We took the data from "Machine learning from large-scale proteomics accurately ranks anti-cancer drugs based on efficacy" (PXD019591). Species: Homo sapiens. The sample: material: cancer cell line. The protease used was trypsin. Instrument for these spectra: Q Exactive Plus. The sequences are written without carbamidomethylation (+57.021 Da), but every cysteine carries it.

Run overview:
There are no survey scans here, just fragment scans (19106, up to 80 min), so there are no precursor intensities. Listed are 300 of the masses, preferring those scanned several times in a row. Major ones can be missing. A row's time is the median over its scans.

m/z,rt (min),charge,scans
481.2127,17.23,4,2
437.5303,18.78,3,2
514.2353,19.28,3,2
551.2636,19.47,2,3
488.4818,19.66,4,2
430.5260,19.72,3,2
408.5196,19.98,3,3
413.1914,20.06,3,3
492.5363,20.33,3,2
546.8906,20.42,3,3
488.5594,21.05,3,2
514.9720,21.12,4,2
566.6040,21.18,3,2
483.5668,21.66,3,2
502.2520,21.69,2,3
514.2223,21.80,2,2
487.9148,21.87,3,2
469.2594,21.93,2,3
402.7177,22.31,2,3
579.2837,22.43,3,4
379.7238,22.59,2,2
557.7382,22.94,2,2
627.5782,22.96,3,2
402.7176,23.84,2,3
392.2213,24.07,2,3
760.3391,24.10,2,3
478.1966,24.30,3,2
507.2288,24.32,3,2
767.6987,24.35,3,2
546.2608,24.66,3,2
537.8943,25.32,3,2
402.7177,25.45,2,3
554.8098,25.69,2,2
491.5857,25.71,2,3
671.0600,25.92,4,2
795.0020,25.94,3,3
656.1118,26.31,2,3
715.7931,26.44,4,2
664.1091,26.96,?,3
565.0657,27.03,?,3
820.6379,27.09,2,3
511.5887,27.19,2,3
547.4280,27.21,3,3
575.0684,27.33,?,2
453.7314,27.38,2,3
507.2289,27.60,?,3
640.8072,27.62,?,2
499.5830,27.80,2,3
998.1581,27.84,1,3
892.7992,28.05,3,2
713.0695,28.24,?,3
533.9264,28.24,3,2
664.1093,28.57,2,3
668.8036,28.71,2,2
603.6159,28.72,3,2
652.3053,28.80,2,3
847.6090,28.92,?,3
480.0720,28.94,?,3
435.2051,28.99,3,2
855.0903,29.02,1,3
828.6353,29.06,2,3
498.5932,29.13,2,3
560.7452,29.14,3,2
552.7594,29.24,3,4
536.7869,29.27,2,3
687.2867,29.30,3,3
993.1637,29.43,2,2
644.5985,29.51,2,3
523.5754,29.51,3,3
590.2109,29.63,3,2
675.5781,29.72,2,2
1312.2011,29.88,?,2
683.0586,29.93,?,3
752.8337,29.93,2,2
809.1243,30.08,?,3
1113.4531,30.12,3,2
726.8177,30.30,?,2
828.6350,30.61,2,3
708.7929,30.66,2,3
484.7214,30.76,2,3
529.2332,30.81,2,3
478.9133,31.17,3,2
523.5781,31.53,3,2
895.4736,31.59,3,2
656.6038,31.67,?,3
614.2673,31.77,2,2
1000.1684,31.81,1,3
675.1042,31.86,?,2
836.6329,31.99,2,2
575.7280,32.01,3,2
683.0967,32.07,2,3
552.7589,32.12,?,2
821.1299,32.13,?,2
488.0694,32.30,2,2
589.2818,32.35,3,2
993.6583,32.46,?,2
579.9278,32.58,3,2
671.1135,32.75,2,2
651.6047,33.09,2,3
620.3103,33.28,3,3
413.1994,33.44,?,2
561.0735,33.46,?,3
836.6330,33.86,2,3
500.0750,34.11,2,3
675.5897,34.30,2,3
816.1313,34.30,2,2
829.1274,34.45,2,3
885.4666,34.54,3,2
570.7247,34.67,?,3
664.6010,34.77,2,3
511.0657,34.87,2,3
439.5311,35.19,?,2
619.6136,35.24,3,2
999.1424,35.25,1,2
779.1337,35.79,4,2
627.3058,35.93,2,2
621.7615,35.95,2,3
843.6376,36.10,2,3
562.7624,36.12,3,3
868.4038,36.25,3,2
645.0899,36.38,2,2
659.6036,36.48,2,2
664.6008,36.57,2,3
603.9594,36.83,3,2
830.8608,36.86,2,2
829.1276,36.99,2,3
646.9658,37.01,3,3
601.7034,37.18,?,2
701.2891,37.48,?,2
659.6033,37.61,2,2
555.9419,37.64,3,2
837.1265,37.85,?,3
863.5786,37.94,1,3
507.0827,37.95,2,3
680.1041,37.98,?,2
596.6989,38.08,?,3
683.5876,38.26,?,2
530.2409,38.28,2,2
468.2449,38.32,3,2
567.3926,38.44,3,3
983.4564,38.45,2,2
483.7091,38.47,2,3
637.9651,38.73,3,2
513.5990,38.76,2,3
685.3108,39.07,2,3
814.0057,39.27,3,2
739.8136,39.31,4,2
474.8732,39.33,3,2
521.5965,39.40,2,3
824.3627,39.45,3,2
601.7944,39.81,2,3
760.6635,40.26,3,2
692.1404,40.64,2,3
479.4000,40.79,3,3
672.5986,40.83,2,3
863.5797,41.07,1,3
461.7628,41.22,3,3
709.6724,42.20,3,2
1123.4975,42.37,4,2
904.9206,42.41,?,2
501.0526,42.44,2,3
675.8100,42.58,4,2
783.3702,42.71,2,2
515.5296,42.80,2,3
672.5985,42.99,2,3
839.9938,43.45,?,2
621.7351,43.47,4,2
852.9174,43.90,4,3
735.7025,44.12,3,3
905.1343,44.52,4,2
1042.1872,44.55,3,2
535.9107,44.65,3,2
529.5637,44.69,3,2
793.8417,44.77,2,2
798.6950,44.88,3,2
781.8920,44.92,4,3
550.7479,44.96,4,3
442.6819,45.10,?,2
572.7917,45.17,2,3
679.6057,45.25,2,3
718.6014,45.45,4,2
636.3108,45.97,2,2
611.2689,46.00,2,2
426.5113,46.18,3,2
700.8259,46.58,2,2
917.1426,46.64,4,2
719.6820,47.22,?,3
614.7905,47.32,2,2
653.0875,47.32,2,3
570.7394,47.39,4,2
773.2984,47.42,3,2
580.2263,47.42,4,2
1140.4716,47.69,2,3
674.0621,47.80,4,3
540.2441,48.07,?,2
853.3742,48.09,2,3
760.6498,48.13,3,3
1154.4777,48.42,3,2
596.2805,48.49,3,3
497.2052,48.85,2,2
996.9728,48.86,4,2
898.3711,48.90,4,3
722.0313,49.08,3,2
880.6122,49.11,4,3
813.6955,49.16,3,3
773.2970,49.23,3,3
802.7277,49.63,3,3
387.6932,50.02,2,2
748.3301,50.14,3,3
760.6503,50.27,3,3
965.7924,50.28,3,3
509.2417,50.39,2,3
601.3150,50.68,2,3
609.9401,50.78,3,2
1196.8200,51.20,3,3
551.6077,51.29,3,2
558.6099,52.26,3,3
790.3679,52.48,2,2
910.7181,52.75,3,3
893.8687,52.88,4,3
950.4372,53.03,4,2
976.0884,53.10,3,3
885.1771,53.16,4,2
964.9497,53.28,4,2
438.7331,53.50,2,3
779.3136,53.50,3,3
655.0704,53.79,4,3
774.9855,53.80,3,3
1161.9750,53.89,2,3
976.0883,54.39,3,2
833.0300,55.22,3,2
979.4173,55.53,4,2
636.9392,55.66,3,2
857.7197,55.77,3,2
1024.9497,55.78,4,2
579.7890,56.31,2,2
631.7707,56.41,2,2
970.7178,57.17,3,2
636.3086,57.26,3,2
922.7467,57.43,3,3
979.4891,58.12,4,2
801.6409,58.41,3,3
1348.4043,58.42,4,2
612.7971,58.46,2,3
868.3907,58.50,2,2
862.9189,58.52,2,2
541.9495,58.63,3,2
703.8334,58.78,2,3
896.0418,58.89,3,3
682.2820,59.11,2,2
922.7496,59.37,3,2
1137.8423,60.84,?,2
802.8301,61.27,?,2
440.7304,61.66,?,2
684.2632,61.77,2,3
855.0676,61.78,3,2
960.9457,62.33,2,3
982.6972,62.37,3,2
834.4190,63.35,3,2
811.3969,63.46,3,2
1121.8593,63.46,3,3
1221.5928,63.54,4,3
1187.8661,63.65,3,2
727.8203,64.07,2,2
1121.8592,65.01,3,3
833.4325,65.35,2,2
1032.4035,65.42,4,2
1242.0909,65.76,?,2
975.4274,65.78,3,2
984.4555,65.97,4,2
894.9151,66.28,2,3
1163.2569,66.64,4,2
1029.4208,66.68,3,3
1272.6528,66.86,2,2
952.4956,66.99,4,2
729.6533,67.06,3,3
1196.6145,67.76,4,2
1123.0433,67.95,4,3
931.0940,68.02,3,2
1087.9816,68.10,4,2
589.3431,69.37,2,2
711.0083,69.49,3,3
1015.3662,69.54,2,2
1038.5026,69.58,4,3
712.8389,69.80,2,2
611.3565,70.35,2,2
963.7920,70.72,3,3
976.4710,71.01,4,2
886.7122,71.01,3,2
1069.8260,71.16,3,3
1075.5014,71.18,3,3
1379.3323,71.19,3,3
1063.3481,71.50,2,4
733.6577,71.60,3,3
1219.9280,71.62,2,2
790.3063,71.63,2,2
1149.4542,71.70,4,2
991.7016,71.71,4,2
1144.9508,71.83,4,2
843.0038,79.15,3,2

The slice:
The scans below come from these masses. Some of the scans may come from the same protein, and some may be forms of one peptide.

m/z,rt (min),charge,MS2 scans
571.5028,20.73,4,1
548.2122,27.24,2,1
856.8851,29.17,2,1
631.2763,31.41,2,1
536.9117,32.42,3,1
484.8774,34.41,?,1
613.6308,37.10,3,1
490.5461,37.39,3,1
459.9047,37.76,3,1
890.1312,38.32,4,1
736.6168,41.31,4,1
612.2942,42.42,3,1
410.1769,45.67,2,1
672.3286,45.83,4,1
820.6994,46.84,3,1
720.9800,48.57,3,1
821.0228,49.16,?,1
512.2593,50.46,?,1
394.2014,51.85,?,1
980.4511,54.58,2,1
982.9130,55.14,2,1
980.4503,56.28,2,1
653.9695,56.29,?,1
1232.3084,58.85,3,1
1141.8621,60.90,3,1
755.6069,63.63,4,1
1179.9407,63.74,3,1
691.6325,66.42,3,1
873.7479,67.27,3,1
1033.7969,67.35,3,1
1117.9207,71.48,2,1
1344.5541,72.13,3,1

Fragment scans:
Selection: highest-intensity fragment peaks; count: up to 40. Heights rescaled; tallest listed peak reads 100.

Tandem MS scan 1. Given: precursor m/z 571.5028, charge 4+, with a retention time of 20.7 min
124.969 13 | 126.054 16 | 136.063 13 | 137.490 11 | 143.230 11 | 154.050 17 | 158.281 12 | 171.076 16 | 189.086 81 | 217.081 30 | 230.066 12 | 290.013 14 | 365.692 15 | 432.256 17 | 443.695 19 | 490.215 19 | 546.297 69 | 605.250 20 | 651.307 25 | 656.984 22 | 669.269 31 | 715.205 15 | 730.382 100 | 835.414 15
Labelled peaks: 432.256 -> y4, 546.297 -> y5 +N, 730.382 -> y7 +PS, 365.692 -> y7^2, 217.081 -> b2 +SE, 835.414 -> y15-98^2, 189.086 -> a2
Leading candidate: SEPSDHSRHS(+79.97)PQQPSNGSLR
Probability correct: 70%
Could also be: SEPSDHS(+79.97)RHSPQQPSNGSLR (prob. 15%)
Protein: Tight junction protein 1 (TJP1, Q07157)

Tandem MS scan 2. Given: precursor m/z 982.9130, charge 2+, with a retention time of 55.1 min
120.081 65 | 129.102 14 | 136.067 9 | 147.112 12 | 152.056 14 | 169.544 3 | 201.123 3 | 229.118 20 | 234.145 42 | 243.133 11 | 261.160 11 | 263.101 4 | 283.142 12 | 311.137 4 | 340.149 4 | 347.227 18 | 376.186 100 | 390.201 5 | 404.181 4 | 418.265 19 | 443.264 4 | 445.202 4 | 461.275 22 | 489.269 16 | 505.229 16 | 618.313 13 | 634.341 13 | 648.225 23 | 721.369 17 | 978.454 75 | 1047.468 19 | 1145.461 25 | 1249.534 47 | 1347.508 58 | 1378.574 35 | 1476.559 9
Labelled peaks: 147.112 -> y1 +K, 234.145 -> y2 +S, 347.227 -> y3 +L, 418.265 -> y4 +A, 634.341 -> y6 +SE, 721.369 -> y7 +S, 978.454 -> y9 +PC, 1145.461 -> y10 +S(+79.97), 1347.508 -> y12 +SD, 1476.559 -> y13 +E, 229.118 -> b2 +LD, 376.186 -> b3 +F, 489.269 -> b4 +I, 618.313 -> b5 +E, 129.102 -> y1-18, 1047.468 -> y10-98, 1249.534 -> y12-98, 1378.574 -> y13-98, 201.123 -> a2, 461.275 -> a4, 243.133 -> int(IE), 261.160 -> int(FI), 263.101 -> int(DF), 390.201 -> int(FIE), 505.229 -> int(DFIE), 120.081 -> immonium F
Leading candidate: LDFIESDS(+79.97)PCSSEALSK
Probability correct: 99%
Protein: Eukaryotic translation initiation factor 4 gamma 3 (EIF4G3, O43432)

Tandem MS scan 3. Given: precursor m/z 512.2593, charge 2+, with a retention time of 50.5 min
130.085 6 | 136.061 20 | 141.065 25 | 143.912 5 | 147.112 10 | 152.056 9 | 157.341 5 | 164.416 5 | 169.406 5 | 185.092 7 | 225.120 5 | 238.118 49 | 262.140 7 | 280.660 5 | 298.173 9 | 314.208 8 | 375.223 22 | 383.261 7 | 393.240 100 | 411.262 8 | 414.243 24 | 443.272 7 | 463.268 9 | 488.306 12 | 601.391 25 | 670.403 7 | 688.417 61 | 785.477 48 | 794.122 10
Labelled peaks: 147.112 -> y1 +K, 262.140 -> y2 +D, 375.223 -> y3 +L, 488.306 -> y4 +I, 601.391 -> y5 +L, 688.417 -> y6 +S, 785.477 -> y7 +P, 393.240 -> y7^2, 130.085 -> y1-17, 670.403 -> y6-18, 141.065 -> b2-98, 238.118 -> b3-98, 463.268 -> precursor-98^2, 185.092 -> int(PS), 298.173 -> int(PSL), 314.208 -> int(SLI)
Leading candidate: S(+79.97)APSLILDK
Probability correct: 99%
Protein: Rho GTPase-activating protein 20 (ARHGAP20, Q9P2F6)

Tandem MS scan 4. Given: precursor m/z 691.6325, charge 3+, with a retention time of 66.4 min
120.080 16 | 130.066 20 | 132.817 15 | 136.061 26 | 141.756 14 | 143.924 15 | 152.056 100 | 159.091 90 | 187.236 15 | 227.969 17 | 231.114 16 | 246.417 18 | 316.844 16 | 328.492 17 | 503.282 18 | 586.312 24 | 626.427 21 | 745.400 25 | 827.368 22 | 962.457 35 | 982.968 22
Labelled peaks: 503.282 -> y4, 745.400 -> y6 +LE, 962.457 -> y8 +GC, 231.114 -> b2 +MV, 130.066 -> y2-17^2, 827.368 -> b8-98, 159.091 -> immonium W
Leading candidate: MVS(+79.97)DINNAWGCLEQVEK
Probability correct: 90%
Protein: Alpha-actinin-1 (ACTN1, P12814)

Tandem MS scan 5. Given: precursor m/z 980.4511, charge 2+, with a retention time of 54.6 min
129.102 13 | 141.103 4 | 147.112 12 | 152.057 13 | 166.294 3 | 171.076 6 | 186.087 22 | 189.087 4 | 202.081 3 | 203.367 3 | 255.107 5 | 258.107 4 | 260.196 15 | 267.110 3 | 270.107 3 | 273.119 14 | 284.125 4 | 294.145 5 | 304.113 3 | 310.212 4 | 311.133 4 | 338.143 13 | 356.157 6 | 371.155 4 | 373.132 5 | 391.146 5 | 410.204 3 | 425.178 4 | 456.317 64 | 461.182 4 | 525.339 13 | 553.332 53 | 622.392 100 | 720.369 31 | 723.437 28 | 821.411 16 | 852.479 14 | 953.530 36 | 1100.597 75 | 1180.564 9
Labelled peaks: 147.112 -> y1 +K, 260.196 -> y2 +L, 456.317 -> y4 +PV, 720.369 -> y6 +PS(+79.97), 821.411 -> y7 +T, 186.087 -> b2 +AN, 273.119 -> b3 +S, 129.102 -> y1-18, 525.339 -> y5-98, 622.392 -> y6-98, 723.437 -> y7-98, 852.479 -> y8-98, 953.530 -> y9-98, 1100.597 -> y10-98, 1180.564 -> y10-18, 255.107 -> b3-18, 356.157 -> b4-18, 171.076 -> int(ST-18), 189.087 -> int(ST), 202.081 -> int(NS), 304.113 -> int(TSD), 310.212 -> int(PVL), 391.146 -> int(STSD)
Leading candidate: ANSTSDSVFTETPS(+79.97)PVLK
Probability correct: 99%
Protein: Cdc42 effector protein 3 (CDC42EP3, Q9UKI2)

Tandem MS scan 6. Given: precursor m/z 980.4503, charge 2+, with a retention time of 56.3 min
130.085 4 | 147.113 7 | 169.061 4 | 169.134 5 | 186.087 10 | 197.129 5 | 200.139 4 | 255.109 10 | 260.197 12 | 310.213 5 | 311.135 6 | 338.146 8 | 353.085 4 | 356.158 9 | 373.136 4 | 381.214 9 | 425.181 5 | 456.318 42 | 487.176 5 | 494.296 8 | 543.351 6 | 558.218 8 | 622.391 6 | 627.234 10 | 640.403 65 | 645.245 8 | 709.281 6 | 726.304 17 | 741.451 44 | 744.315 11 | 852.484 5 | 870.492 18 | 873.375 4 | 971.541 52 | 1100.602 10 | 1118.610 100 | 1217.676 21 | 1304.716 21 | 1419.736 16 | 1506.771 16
The same precursor as scan 5, but 2 min later. A modification may sit on another residue here, which would move the fragments between the two sites. Shared peaks include that scan's b2, y1, y2 and y4.
Labelled peaks: 147.113 -> y1 +K, 260.197 -> y2 +L, 456.318 -> y4 +PV, 543.351 -> y5 +S, 640.403 -> y6 +P, 741.451 -> y7 +T, 870.492 -> y8 +E, 971.541 -> y9 +T, 1118.610 -> y10 +F, 1217.676 -> y11 +V, 1304.716 -> y12 +S, 1419.736 -> y13 +D, 1506.771 -> y14 +S, 186.087 -> b2 +AN, 353.085 -> b3 +S(+79.97), 130.085 -> y1-17, 622.391 -> y6-18, 852.484 -> y8-18, 1100.602 -> y10-18, 169.061 -> b2-17, 255.109 -> b3-98, 356.158 -> b4-98, 558.218 -> b6-98, 645.245 -> b7-98, 744.315 -> b8-98, 169.134 -> int(PV-28), 197.129 -> int(PV), 310.213 -> int(PVL), 381.214 -> int(PSPV), 494.296 -> int(PSPVL)
Leading candidate: ANS(+79.97)TSDSVFTETPSPVLK
Probability correct: 95%
Protein: Cdc42 effector protein 3 (CDC42EP3, Q9UKI2)

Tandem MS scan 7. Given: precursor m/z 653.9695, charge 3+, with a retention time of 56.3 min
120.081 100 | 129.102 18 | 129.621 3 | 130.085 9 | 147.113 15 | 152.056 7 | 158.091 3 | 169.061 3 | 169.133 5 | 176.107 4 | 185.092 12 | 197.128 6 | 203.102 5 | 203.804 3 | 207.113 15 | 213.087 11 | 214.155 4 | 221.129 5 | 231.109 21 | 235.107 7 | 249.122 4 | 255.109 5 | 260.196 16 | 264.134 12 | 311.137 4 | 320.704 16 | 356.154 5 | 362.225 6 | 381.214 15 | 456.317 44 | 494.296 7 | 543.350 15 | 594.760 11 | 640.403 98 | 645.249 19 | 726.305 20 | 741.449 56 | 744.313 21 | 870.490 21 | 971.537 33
Labelled peaks: 147.113 -> y1 +K, 260.196 -> y2 +L, 456.317 -> y4 +PV, 543.350 -> y5 +S, 640.403 -> y6 +P, 320.704 -> y6^2, 741.449 -> y7 +T, 870.490 -> y8 +E, 971.537 -> y9 +T, 129.102 -> y1-18, 130.085 -> y1-17, 362.225 -> y7-18^2, 169.061 -> b2-17, 255.109 -> b3-18, 356.154 -> b4-18, 645.249 -> b7-98, 744.313 -> b8-98, 158.091 -> a2, 169.133 -> int(PV-28), 185.092 -> int(PS), 197.128 -> int(PV), 221.129 -> int(FT-28), 249.122 -> int(FT), 381.214 -> int(PSPV), 494.296 -> int(PSPVL), 120.081 -> immonium F
Leading candidate: ANSTSDS(+79.97)VFTETPSPVLK
Probability correct: 45%
Could also be: ANS(+79.97)TSDSVFTETPSPVLK (prob. 35%); ANSTS(+79.97)DSVFTETPSPVLK (prob. 10%); ANST(+79.97)SDSVFTETPSPVLK (prob. 5%)
Protein: Cdc42 effector protein 3 (CDC42EP3, Q9UKI2)

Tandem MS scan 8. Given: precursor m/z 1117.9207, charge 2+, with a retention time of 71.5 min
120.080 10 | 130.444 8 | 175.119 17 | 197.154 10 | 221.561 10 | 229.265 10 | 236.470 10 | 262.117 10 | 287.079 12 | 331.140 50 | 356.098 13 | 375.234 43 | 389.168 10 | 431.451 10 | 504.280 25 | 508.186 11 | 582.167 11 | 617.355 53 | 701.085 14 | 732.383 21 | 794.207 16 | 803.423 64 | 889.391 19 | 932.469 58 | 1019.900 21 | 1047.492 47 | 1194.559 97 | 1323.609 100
Labelled peaks: 175.119 -> y1 +R, 375.234 -> y3 +SL, 504.280 -> y4 +E, 617.355 -> y5 +L, 732.383 -> y6 +D, 803.423 -> y7 +A, 932.469 -> y8 +E, 1047.492 -> y9 +D, 1194.559 -> y10 +F, 1323.609 -> y11 +E, 262.117 -> b2 +NF, 331.140 -> b3-98, 120.080 -> immonium F
Leading candidate: NFS(+79.97)CGS(+79.97)VEFDEADLESLR
Probability correct: 99%
Protein: Pleckstrin homology-like domain family B member 2 (PHLDB2, Q86SQ0)

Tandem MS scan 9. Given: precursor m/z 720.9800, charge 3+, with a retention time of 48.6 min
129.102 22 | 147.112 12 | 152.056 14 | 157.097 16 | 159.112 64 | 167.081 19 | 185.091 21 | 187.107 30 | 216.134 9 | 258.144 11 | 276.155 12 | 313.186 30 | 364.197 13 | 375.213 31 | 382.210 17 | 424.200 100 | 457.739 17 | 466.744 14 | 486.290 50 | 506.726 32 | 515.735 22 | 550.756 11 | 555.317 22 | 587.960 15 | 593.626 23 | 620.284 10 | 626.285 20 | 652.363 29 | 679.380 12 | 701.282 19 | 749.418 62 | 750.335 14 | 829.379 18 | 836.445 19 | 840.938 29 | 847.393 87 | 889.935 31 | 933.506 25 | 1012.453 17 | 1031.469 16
Labelled peaks: none made
Leading candidate: unassigned

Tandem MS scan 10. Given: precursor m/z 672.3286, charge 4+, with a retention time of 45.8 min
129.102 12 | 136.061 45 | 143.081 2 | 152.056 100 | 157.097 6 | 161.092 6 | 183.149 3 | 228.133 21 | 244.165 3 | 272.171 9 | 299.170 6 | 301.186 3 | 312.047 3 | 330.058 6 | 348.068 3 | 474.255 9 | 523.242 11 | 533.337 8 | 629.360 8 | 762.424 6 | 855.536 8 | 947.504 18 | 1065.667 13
Labelled peaks: 244.165 -> y2 +PK, 301.186 -> y3 +G, 629.360 -> y6 +QSL, 855.536 -> y8 +IL, 1065.667 -> y10 +PL, 533.337 -> y10^2, 129.102 -> y1-18
Leading candidate: TS(+79.97)SS(+79.97)ETEEKKPEKPLILQSLGPK
Probability correct: 10%
Could also be: TS(+79.97)S(+79.97)SETEEKKPEKPLILQSLGPK (prob. 10%); TSS(+79.97)S(+79.97)ETEEKKPEKPLILQSLGPK (prob. 5%); T(+79.97)S(+79.97)SSETEEKKPEKPLILQSLGPK (prob. 5%)
Protein: CD2-associated protein (CD2AP, Q9Y5K6), if the peptide is right

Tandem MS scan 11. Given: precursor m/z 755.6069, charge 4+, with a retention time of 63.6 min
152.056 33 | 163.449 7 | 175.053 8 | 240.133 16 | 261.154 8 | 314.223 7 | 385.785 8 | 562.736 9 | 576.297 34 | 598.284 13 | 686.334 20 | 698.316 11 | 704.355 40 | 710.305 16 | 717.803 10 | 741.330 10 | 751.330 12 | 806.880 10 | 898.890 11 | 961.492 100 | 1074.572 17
Labelled peaks: 261.154 -> y2 +NK, 576.297 -> y5 +SDL, 704.355 -> y6 +Q, 961.492 -> y9 +GSL, 1074.572 -> y10 +L, 710.305 -> b9-98, 741.330 -> b16-18^2, 898.890 -> b19-18^2, 598.284 -> int(PGSQLD)
Leading candidate: TGSSS(+79.97)PPGGPPKPGSQLDSMLGSLQSDLNK
Probability correct: 35%
Could also be: TGS(+79.97)SSPPGGPPKPGSQLDSMLGSLQSDLNK (prob. 10%); TGSS(+79.97)SPPGGPPKPGSQLDSMLGSLQSDLNK (prob. 5%); T(+79.97)GSSSPPGGPPKPGSQLDSMLGSLQSDLNK (prob. 5%)
Protein: Paxillin (PXN, P49023), if the peptide is right

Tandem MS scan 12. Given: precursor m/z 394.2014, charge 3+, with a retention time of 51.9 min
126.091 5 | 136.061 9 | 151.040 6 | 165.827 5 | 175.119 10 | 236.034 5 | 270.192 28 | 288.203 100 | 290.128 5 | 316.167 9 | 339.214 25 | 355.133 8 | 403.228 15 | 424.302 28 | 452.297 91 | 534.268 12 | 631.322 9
Labelled peaks: 175.119 -> y1 +R, 288.203 -> y2 +I, 403.228 -> y3 +D, 534.268 -> y4 +M, 631.322 -> y5 +P, 316.167 -> y5^2, 270.192 -> b2 +RL, 339.214 -> b3-98, 452.297 -> b4-98
Leading candidate: RLS(+79.97)LPMDIR
Probability correct: 99%
Protein: Cyclin-dependent kinase 18 (CDK18, Q07002)

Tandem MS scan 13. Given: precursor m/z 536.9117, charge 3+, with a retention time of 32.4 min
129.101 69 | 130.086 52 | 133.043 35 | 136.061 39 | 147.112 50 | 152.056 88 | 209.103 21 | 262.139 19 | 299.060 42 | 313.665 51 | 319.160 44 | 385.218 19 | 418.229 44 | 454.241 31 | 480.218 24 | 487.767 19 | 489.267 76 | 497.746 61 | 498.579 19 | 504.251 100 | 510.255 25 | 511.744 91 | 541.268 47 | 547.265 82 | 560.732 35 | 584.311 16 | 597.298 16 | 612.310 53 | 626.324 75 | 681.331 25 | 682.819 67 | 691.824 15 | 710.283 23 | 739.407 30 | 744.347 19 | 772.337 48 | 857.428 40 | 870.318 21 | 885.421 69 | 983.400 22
Labelled peaks: 147.112 -> y1 +K, 262.139 -> y2 +D, 319.160 -> y3 +G, 418.229 -> y4 +V, 489.267 -> y5 +A, 626.324 -> y6 +H, 313.665 -> y6^2, 739.407 -> y7 +L, 385.218 -> b3 +RLD, 710.283 -> b6 +S(+79.97)SA, 870.318 -> b7 +C, 983.400 -> b8 +L, 560.732 -> b9^2 +H, 129.101 -> y1-18, 130.086 -> y1-17, 454.241 -> b4-98, 541.268 -> b5-98, 612.310 -> b6-98, 772.337 -> b7-98, 885.421 -> b8-98, 511.744 -> b9-98^2, 547.265 -> b10-98^2, 682.819 -> b13-98^2, 504.251 -> precursor-98^3, 209.103 -> int(HA), 133.043 -> immonium C(cam)
Leading candidate: RLDS(+79.97)SACLHAVGDK
Probability correct: 75%
Could also be: RLDSS(+79.97)ACLHAVGDK (prob. 25%)
Protein: Glutamine--fructose-6-phosphate aminotransferase [isomerizing] 2 (GFPT2, O94808)

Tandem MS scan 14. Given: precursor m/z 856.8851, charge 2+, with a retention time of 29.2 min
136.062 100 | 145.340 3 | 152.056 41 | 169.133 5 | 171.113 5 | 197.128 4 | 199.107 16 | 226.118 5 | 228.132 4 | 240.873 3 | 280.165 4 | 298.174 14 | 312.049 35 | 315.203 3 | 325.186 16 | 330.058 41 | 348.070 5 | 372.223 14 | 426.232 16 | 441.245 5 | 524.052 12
Labelled peaks: 372.223 -> y3 +PQK, 199.107 -> b2 +TP, 298.174 -> b3 +V, 426.232 -> b4 +Q, 441.245 -> y4-98, 280.165 -> b3-18, 171.113 -> a2, 325.186 -> int(PVQ)
Leading candidate: TPVQYSQQQNS(+79.97)PQK
Probability correct: 85%
Protein: Proliferation marker protein Ki-67 (MKI67, P46013)

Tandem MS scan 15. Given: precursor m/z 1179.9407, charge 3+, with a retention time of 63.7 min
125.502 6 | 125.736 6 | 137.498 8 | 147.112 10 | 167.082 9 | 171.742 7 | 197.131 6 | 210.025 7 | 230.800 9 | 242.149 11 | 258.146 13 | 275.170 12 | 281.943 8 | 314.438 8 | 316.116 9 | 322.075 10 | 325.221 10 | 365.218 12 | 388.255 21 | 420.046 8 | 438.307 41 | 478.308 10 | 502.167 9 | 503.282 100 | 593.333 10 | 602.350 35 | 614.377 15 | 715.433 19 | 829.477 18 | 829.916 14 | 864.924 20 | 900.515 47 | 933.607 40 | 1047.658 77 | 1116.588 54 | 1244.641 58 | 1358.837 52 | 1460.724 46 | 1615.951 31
Labelled peaks: 147.112 -> y1 +K, 275.170 -> y2 +Q, 388.255 -> y3 +L, 503.282 -> y4 +D, 602.350 -> y5 +V, 715.433 -> y6 +L, 829.477 -> y7 +N, 900.515 -> y8 +A, 1116.588 -> y10 +SE, 1244.641 -> y12 +GA, 1460.724 -> y14 +SE, 829.916 -> y16^2 +PT, 325.221 -> b3 +KPV, 438.307 -> b4 +L, 933.607 -> b9, 1047.658 -> b10 +N, 1358.837 -> b13 +PTI, 1615.951 -> b16 +AEG, 258.146 -> y2-17, 614.377 -> b12-18^2, 242.149 -> int(LQ)
Leading candidate: KPVLPALTINPTIAEGPS(+79.97)PTSEGASEANLVDLQK
Probability correct: 95%
Protein: Dual specificity mitogen-activated protein kinase kinase 2 (MAP2K2, P36507)

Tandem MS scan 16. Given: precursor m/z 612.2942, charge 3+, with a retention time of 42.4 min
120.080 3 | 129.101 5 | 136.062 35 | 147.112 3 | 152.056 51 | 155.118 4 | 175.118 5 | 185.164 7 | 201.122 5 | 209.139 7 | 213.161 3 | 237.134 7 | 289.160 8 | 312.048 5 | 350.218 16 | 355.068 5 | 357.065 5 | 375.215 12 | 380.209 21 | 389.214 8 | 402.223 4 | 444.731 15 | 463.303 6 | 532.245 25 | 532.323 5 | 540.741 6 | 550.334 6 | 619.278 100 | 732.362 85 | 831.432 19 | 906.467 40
Labelled peaks: 175.118 -> y1 +R, 289.160 -> y3 +GG, 532.245 -> y5 +NE, 619.278 -> y6 +S, 732.362 -> y7 +I, 831.432 -> y8 +V, 237.134 -> b2 +HV, 350.218 -> b3 +I, 463.303 -> b4 +L, 550.334 -> b5 +S, 532.323 -> b5-18, 389.214 -> b8-98^2, 906.467 -> b9-98, 209.139 -> a2, 185.164 -> int(VI-28), 201.122 -> int(LS), 213.161 -> int(VI)
Leading candidate: HVILSGS(+79.97)TEVISNEGGR
Probability correct: 75%
Could also be: HVILSGST(+79.97)EVISNEGGR (prob. 20%)
Protein: Inactive tyrosine-protein kinase PEAK1 (PEAK1, Q9H792)

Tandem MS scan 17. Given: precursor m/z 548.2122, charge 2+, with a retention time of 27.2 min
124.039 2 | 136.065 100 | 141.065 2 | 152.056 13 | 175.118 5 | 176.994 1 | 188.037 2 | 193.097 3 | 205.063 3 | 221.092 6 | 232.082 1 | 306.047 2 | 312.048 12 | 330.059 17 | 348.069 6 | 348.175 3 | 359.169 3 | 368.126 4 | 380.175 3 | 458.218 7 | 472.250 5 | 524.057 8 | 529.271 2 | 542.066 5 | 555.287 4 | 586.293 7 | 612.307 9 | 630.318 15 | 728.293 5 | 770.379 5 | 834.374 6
Labelled peaks: 175.118 -> y1 +R, 728.293 -> y6, 221.092 -> b2 +YG, 368.126 -> b3 +M(+15.99), 472.250 -> y4-98, 630.318 -> y6-98, 834.374 -> y8-98, 193.097 -> a2
Leading candidate: YGM(+15.99)GTS(+79.97)VER
Probability correct: 95%
Protein: Pyruvate dehydrogenase E1 component subunit alpha, somatic form, mitochondrial (PDHA1, P08559)

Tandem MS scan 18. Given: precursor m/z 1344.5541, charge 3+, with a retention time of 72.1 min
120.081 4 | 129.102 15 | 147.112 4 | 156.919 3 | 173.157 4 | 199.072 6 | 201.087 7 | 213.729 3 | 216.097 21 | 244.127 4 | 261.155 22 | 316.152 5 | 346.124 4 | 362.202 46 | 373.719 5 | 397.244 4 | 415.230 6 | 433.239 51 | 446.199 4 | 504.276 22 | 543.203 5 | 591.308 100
Labelled peaks: 147.112 -> y1 +K, 261.155 -> y2 +N, 362.202 -> y3 +T, 433.239 -> y4 +A, 504.276 -> y5 +A, 591.308 -> y6 +S, 216.097 -> b2 +SQ, 129.102 -> y1-18, 244.127 -> y2-17, 415.230 -> y4-18, 199.072 -> b2-17, 543.203 -> b5-18, 201.087 -> int(AE), 316.152 -> int(SID), 346.124 -> int(SEE), 120.081 -> immonium F
Leading candidate: SQSEESASAFSADDLMSIDLAEQMANDS(+79.97)DDSISAATNK
Probability correct: 15%
Could also be: SQS(+79.97)EESASAFSADDLMSIDLAEQMANDSDDSISAATNK (prob. 10%); SQSEESAS(+79.97)AFSADDLMSIDLAEQMANDSDDSISAATNK (prob. 5%); SQSEESASAFSADDLMSIDLAEQMANDSDDS(+79.97)ISAATNK (prob. 5%)
Protein: Double-strand break repair protein MRE11 (MRE11, P49959), if the peptide is right

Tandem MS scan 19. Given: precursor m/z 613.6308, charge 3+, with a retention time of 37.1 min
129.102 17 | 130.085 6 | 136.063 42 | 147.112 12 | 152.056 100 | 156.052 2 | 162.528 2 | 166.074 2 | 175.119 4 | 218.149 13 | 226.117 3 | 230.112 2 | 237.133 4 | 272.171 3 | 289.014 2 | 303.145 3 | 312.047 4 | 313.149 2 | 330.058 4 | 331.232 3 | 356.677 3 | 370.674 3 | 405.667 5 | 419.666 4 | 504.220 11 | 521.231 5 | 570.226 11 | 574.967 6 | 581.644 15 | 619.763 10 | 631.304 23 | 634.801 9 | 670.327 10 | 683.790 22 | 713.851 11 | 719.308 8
Labelled peaks: 147.112 -> y1 +K, 218.149 -> y2 +A, 331.232 -> y3 +L, 419.666 -> b6^2, 570.226 -> b9^2 +TEA, 619.763 -> b10^2 +V, 683.790 -> b11^2 +Q, 719.308 -> b12^2 +A, 129.102 -> y1-18, 130.085 -> y1-17, 303.145 -> b2-17, 504.220 -> b4-98, 370.674 -> b6-98^2, 634.801 -> b11-98^2, 670.327 -> b12-98^2
Leading candidate: YRS(+79.97)DVHTEAVQAALAK
Probability correct: 98%
Protein: Disco-interacting protein 2 homolog C (DIP2C, Q9Y2E4)

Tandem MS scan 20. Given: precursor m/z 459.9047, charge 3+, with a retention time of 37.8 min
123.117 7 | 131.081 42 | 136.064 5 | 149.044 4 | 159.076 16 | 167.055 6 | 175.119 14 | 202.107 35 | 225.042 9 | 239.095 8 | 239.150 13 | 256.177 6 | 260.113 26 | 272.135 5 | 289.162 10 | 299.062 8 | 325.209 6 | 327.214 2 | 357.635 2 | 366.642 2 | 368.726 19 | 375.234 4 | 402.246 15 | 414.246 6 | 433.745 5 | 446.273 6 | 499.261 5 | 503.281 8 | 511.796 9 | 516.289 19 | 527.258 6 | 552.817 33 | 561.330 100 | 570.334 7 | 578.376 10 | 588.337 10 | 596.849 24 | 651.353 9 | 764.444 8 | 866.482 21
Labelled peaks: 175.119 -> y1 +R, 289.162 -> y2 +N, 402.246 -> y3 +L, 516.289 -> y4 +N, 159.076 -> b2 +SA, 414.246 -> b4 +VR, 272.135 -> y2-17, 499.261 -> y4-17, 866.482 -> y8-98, 433.745 -> y8-98^2, 511.796 -> y9-98^2, 561.330 -> y10-98^2, 596.849 -> y11-98^2, 651.353 -> b7-98, 764.444 -> b8-98, 131.081 -> a2, 256.177 -> int(VR), 327.214 -> int(AVR)
Leading candidate: SAVRPAS(+79.97)LNLNR
Probability correct: 99%
Protein: Dedicator of cytokinesis protein 7 (DOCK7, Q96N67)

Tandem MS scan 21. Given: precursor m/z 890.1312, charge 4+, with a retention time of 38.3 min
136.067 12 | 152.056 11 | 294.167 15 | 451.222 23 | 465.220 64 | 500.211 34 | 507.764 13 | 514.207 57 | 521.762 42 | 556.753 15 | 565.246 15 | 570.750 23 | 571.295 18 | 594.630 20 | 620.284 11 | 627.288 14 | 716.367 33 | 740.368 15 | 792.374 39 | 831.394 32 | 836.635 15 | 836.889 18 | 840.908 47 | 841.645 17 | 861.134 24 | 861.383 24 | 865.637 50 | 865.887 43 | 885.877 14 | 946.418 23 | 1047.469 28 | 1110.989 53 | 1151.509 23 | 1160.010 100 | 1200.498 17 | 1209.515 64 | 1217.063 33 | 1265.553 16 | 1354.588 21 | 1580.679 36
Labelled peaks: 716.367 -> y6, 831.394 -> y7 +D, 946.418 -> y8 +D, 1047.469 -> y9 +T, 1354.588 -> y12 +GSY, 1580.679 -> y14 +PE, 1209.515 -> y21^2, 294.167 -> b2 +RH, 514.207 -> b8^2, 570.750 -> b9^2 +L, 620.284 -> b10^2 +V, 1110.989 -> y20-98^2, 1200.498 -> y21-18^2, 1217.063 -> y22-98^2, 565.246 -> b5-98, 792.374 -> b7-98, 465.220 -> b8-98^2, 521.762 -> b9-98^2, 571.295 -> b10-98^2, 865.637 -> precursor-98^4, 885.877 -> precursor-17^4, 865.887 -> precursor-98^4+i
Leading candidate: RHS(+79.97)SDINHLVTQGRES(+79.97)PEGSYTDDANQEVR
Probability correct: 45%
Could also be: RHSS(+79.97)DINHLVTQGRES(+79.97)PEGSYTDDANQEVR (prob. 40%)
Protein: Formin-binding protein 1-like (FNBP1L, Q5T0N5)

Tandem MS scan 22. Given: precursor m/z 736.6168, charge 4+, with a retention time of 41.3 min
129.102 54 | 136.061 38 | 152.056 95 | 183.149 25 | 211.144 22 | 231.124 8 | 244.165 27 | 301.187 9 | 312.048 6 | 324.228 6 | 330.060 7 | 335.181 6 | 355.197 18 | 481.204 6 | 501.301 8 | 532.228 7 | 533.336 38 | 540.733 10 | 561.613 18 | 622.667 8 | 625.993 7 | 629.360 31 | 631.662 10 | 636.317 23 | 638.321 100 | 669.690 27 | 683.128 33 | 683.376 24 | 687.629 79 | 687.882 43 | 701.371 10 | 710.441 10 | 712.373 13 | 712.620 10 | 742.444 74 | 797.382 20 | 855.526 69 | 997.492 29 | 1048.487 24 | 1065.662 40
Labelled peaks: 244.165 -> y2 +PK, 301.187 -> y3 +G, 501.301 -> y5 +SL, 629.360 -> y6 +Q, 742.444 -> y7 +L, 855.526 -> y8 +I, 1065.662 -> y10 +PL, 533.336 -> y10^2, 129.102 -> y1-18, 324.228 -> int(PLI), 355.197 -> int(KPE)
Leading candidate: T(+79.97)RTS(+79.97)SSETEEKKPEKPLILQSLGPK
Probability correct: 10%
Could also be: T(+79.97)RTSSS(+79.97)ETEEKKPEKPLILQSLGPK (prob. 10%); T(+79.97)RTSS(+79.97)SETEEKKPEKPLILQSLGPK (prob. 10%); TRTSS(+79.97)S(+79.97)ETEEKKPEKPLILQSLGPK (prob. 5%)
Protein: CD2-associated protein (CD2AP, Q9Y5K6), if the peptide is right

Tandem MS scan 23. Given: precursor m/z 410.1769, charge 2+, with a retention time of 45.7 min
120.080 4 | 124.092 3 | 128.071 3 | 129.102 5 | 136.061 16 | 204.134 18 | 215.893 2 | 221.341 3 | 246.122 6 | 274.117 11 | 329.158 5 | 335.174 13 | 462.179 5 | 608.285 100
Labelled peaks: 204.134 -> y2 +GK, 335.174 -> y3 +M, 129.102 -> y1-18, 608.285 -> y6-98, 120.080 -> immonium F
Leading candidate: IGS(+79.97)FMGK
Probability correct: 98%
Protein: Isoform 3 of Uroplakin-3b (UPK3B, Q9BT76-3)

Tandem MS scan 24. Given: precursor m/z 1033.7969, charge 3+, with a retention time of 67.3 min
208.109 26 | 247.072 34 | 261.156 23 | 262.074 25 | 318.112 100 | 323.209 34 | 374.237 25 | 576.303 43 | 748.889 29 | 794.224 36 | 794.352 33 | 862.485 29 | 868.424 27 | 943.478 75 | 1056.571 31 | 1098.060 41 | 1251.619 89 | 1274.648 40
Labelled peaks: 261.156 -> y2 +NK, 374.237 -> y3 +L, 576.303 -> y5 +SD, 943.478 -> y9-98, 1056.571 -> y10-98, 1274.648 -> y12-98, 1251.619 -> y25-98^2, 323.209 -> int(PPK)
Leading candidate: TGSSS(+79.97)PPGGPPKPGSQLDSMLGS(+79.97)LQSDLNK
Probability correct: 35%
Could also be: TGS(+79.97)SSPPGGPPKPGSQLDSMLGS(+79.97)LQSDLNK (prob. 10%); TGSS(+79.97)SPPGGPPKPGSQLDSMLGS(+79.97)LQSDLNK (prob. 5%)
Protein: Paxillin (PXN, P49023), if the peptide is right

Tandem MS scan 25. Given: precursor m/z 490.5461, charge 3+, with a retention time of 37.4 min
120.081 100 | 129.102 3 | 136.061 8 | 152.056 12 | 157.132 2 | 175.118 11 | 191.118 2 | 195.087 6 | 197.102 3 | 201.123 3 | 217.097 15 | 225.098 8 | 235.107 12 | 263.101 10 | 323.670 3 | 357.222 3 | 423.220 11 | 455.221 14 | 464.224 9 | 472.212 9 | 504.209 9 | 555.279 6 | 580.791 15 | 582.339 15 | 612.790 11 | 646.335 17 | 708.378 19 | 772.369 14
Labelled peaks: 175.118 -> y1 +R, 646.335 -> y5, 323.670 -> y5^2, 504.209 -> y8^2 +HGS(+79.97), 263.101 -> b2 +FD, 357.222 -> y3-64, 582.339 -> y5-64, 772.369 -> y7-98, 455.221 -> y8-98^2, 472.212 -> y8-64^2, 555.279 -> y10-98^2, 612.790 -> y11-98^2, 235.107 -> a2, 195.087 -> int(HG), 197.102 -> int(SH-28), 201.123 -> int(LS), 225.098 -> int(SH), 120.081 -> immonium F
Leading candidate: FDLSHGS(+79.97)PQM(+15.99)VR
Probability correct: 99%
Protein: Kinase suppressor of Ras 1 (KSR1, Q8IVT5)

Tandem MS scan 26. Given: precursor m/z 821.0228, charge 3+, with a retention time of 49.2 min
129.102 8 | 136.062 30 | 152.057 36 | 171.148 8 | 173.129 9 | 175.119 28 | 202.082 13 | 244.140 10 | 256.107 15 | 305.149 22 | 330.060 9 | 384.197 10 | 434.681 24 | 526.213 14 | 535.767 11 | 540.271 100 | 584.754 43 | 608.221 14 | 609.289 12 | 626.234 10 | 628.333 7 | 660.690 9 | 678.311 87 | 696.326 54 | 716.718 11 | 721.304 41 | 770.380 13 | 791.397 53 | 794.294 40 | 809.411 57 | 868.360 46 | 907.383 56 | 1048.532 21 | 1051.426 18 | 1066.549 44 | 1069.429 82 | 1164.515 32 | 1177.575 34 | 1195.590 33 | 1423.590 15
Labelled peaks: 175.119 -> y1 +R, 540.271 -> y4 +PHM, 794.294 -> y6 +SS(+79.97), 907.383 -> y7 +I, 1164.515 -> y10 +GSI, 244.140 -> b2 +RS, 626.234 -> b6, 868.360 -> b8 +LE, 434.681 -> b8^2, 1069.429 -> b10 +SN, 584.754 -> b11^2 +V, 721.304 -> b14^2 +EGS, 609.289 -> y5-98, 305.149 -> y5-98^2, 696.326 -> y6-98, 809.411 -> y7-98, 1066.549 -> y10-98, 1195.590 -> y11-98, 384.197 -> b4-98, 608.221 -> b6-18, 770.380 -> b8-98, 1051.426 -> b10-18, 526.213 -> b10-18^2, 535.767 -> b11-98^2, 1423.590 -> b14-18, 202.082 -> int(SN)
Leading candidate: RSS(+79.97)AGSLESNVEGSIISS(+79.97)PHMR
Probability correct: 70%
Could also be: RS(+79.97)SAGSLESNVEGSIISS(+79.97)PHMR (prob. 20%); RSSAGS(+79.97)LESNVEGSIISS(+79.97)PHMR (prob. 10%)
Protein: Isoform 3 of IQ motif and SEC7 domain-containing protein 1 (IQSEC1, Q6DN90-3)

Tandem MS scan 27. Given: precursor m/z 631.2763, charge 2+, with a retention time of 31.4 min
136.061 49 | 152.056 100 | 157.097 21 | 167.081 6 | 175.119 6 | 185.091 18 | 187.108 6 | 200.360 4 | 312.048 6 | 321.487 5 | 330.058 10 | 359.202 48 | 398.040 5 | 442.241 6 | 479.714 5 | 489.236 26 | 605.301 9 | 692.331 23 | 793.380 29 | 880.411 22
Labelled peaks: 175.119 -> y1 +R, 359.202 -> y3 +PS, 187.108 -> b2 +VS, 442.241 -> y4-98, 605.301 -> y5-98, 692.331 -> y6-98, 793.380 -> y7-98, 880.411 -> y8-98, 489.236 -> y9-98^2, 157.097 -> int(SP-28), 167.081 -> int(SP-18), 185.091 -> int(SP)
Leading candidate: VSPSTSYT(+79.97)PSR
Probability correct: 95%
Protein: Mini-chromosome maintenance complex-binding protein (MCMBP, Q9BTE3)

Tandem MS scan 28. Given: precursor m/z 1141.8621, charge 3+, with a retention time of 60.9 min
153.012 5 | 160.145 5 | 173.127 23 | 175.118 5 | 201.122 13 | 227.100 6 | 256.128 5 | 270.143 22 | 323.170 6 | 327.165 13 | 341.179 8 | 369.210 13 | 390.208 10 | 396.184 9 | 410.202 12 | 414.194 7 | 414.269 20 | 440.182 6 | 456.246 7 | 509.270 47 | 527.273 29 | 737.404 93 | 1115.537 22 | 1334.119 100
Labelled peaks: 175.118 -> y1 +R, 390.208 -> y4 +ASG, 527.273 -> y5 +H, 737.404 -> y7 +PL, 369.210 -> y7^2, 201.122 -> b2 +SI, 270.143 -> b3-18, 456.246 -> b5-18, 173.127 -> a2, 256.128 -> int(PAS)
Leading candidate: SISVSALPASDSPTPSFSEGLS(+79.97)DTCIPLHASGR
Probability correct: 10%
Could also be: SISVSALPASDS(+79.97)PTPSFSEGLSDTCIPLHASGR (prob. 10%); SISVSALPASDSPT(+79.97)PSFSEGLSDTCIPLHASGR (prob. 10%); SISVSALPASDSPTPSFSEGLSDT(+79.97)CIPLHASGR (prob. 5%)
Protein: Kinase suppressor of Ras 1 (KSR1, Q8IVT5), if the peptide is right

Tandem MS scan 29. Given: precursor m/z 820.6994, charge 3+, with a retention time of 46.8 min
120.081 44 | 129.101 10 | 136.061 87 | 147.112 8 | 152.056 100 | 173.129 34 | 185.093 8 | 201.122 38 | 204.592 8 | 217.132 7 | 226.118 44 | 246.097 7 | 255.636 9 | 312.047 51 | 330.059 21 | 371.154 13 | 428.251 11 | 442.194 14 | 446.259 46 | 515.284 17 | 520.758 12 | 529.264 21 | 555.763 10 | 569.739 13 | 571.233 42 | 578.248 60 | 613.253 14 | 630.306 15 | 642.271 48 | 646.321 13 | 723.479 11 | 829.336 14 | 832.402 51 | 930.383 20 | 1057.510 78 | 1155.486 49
Labelled peaks: 147.112 -> y1 +K, 446.259 -> y4 +PTT, 613.253 -> y5 +S(+79.97), 829.336 -> y7 +TD, 930.383 -> y8 +T, 1155.486 -> y10 +PQ, 578.248 -> y10^2, 201.122 -> b2 +SL, 129.101 -> y1-18, 428.251 -> y4-18, 515.284 -> y5-98, 630.306 -> y6-98, 832.402 -> y8-98, 1057.510 -> y10-98, 529.264 -> y10-98^2, 569.739 -> y10-17^2, 646.321 -> b6-18, 173.129 -> a2, 185.093 -> int(PS), 226.118 -> int(QP), 371.154 -> int(PSGE), 442.194 -> int(PSGEA), 571.233 -> int(PSGEAE), 120.081 -> immonium F
Leading candidate: SLFTSQPSGEAEAPQTTDS(+79.97)PTTK
Probability correct: 90%
Protein: Inactive tyrosine-protein kinase PEAK1 (PEAK1, Q9H792)

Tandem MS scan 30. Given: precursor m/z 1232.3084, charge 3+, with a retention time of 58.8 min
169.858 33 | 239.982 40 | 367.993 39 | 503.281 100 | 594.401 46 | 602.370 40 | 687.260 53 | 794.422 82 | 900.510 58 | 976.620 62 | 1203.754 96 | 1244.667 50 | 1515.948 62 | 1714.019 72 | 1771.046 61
Labelled peaks: 503.281 -> y4, 900.510 -> y8, 1244.667 -> y12, 594.401 -> b5, 976.620 -> b9, 1203.754 -> b11 +IN
Leading candidate: RKPVLPALTINPTIAEGPS(+79.97)PTSEGASEANLVDLQK selected as M+1
Probability correct: 35%
Could also be: RKPVLPALTINPTIAEGPSPTS(+79.97)EGASEANLVDLQK selected as M+1 (prob. 10%); RKPVLPALTINPTIAEGPSPTSEGAS(+79.97)EANLVDLQK selected as M+1 (prob. 5%)
Protein: Dual specificity mitogen-activated protein kinase kinase 2 (MAP2K2, P36507), if the peptide is right

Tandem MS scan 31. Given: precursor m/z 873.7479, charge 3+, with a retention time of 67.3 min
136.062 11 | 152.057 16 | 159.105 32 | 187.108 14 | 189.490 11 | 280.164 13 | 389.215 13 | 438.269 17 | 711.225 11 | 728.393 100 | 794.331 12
Labelled peaks: 389.215 -> y3 +NQK, 728.393 -> y6 +PLE, 187.108 -> b2 +SV
Leading candidate: SVSADEVNSPLS(+79.97)PLTWQPLENQK
Probability correct: 25%
Could also be: SVSADEVNS(+79.97)PLSPLTWQPLENQK (prob. 20%); SVSADEVNSPLSPLT(+79.97)WQPLENQK (prob. 10%)
Protein: Leucine-rich repeat and calponin homology domain-containing protein 2 (LRCH2, Q5VUJ6), if the peptide is right

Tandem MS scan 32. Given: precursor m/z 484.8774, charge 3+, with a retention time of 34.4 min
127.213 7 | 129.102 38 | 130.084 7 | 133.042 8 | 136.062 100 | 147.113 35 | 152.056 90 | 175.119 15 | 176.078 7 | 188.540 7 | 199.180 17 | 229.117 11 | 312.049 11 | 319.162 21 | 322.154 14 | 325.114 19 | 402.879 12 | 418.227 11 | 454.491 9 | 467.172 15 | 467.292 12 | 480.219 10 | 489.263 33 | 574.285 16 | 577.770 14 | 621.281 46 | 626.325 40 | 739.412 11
Labelled peaks: 147.113 -> y1 +K, 319.162 -> y3 +GD, 418.227 -> y4 +V, 489.263 -> y5 +A, 626.325 -> y6 +H, 739.412 -> y7 +L, 229.117 -> b2 +LD, 129.102 -> y1-18, 130.084 -> y1-17, 621.281 -> y12-98^2, 133.042 -> immonium C(cam)
Leading candidate: LDSS(+79.97)ACLHAVGDK
Probability correct: 50%
Could also be: LDS(+79.97)SACLHAVGDK (prob. 45%)
Protein: Glutamine--fructose-6-phosphate aminotransferase [isomerizing] 2 (GFPT2, O94808)

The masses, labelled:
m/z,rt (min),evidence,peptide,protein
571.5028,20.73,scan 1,SEPSDHSRHS(+79.97)PQQPSNGSLR (site uncertain),TJP1
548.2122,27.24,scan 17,YGM(+15.99)GTS(+79.97)VER,PDHA1
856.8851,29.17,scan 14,TPVQYSQQQNS(+79.97)PQK,MKI67
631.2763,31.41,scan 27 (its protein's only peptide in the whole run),VSPSTSYT(+79.97)PSR,MCMBP (rests on one peptide)
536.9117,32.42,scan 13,RLDS(+79.97)SACLHAVGDK (site uncertain),GFPT2
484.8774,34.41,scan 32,LDSS(+79.97)ACLHAVGDK (site uncertain),GFPT2
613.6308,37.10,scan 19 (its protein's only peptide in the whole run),YRS(+79.97)DVHTEAVQAALAK,DIP2C (rests on one peptide)
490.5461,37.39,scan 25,FDLSHGS(+79.97)PQM(+15.99)VR,KSR1
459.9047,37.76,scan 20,SAVRPAS(+79.97)LNLNR,DOCK7
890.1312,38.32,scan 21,RHS(+79.97)SDINHLVTQGRES(+79.97)PEGSYTDDANQEVR (site uncertain),FNBP1L
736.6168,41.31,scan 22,T(+79.97)RTS(+79.97)SSETEEKKPEKPLILQSLGPK (only a guess),"CD2AP, if the peptide is right"
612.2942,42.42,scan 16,HVILSGS(+79.97)TEVISNEGGR (site uncertain),PEAK1
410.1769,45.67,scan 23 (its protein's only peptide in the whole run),IGS(+79.97)FMGK,UPK3B (rests on one peptide)
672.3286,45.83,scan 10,TS(+79.97)SS(+79.97)ETEEKKPEKPLILQSLGPK (only a guess),"CD2AP, if the peptide is right"
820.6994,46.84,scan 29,SLFTSQPSGEAEAPQTTDS(+79.97)PTTK,PEAK1
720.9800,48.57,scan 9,no label,-
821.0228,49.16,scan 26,RSS(+79.97)AGSLESNVEGSIISS(+79.97)PHMR (site uncertain),IQSEC1
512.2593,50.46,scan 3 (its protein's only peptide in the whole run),S(+79.97)APSLILDK,ARHGAP20 (rests on one peptide)
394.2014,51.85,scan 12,RLS(+79.97)LPMDIR,CDK18
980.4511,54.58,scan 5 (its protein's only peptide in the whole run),ANSTSDSVFTETPS(+79.97)PVLK,CDC42EP3 (rests on one peptide)
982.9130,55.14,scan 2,LDFIESDS(+79.97)PCSSEALSK,EIF4G3
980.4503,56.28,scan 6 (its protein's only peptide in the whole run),ANS(+79.97)TSDSVFTETPSPVLK,CDC42EP3 (rests on one peptide)
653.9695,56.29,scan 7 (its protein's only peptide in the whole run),ANSTSDS(+79.97)VFTETPSPVLK (site uncertain),CDC42EP3 (rests on one peptide)
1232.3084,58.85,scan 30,RKPVLPALTINPTIAEGPS(+79.97)PTSEGASEANLVDLQK selected as M+1 (only a guess),"MAP2K2, if the peptide is right"
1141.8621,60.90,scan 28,SISVSALPASDSPTPSFSEGLS(+79.97)DTCIPLHASGR (only a guess),"KSR1, if the peptide is right"
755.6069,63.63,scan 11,TGSSS(+79.97)PPGGPPKPGSQLDSMLGSLQSDLNK (only a guess),"PXN, if the peptide is right"
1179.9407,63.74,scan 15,KPVLPALTINPTIAEGPS(+79.97)PTSEGASEANLVDLQK,MAP2K2
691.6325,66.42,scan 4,MVS(+79.97)DINNAWGCLEQVEK,ACTN1
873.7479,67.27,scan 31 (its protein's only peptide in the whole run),SVSADEVNSPLS(+79.97)PLTWQPLENQK (only a guess),"LRCH2, if the peptide is right (rests on one peptide)"
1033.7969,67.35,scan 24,TGSSS(+79.97)PPGGPPKPGSQLDSMLGS(+79.97)LQSDLNK (only a guess),"PXN, if the peptide is right"
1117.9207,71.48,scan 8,NFS(+79.97)CGS(+79.97)VEFDEADLESLR,PHLDB2
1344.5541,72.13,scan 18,SQSEESASAFSADDLMSIDLAEQMANDS(+79.97)DDSISAATNK (only a guess),"MRE11, if the peptide is right"

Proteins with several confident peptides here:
- Scans 13 and 32: 2 peptides of Glutamine--fructose-6-phosphate aminotransferase [isomerizing] 2 (GFPT2, O94808). These scans cover residues 241-254 of its 682 residues.
- Scans 16 and 29: 2 peptides of Inactive tyrosine-protein kinase PEAK1 (PEAK1, Q9H792). These scans cover residues 208-224 and 819-841 of its 1746 residues.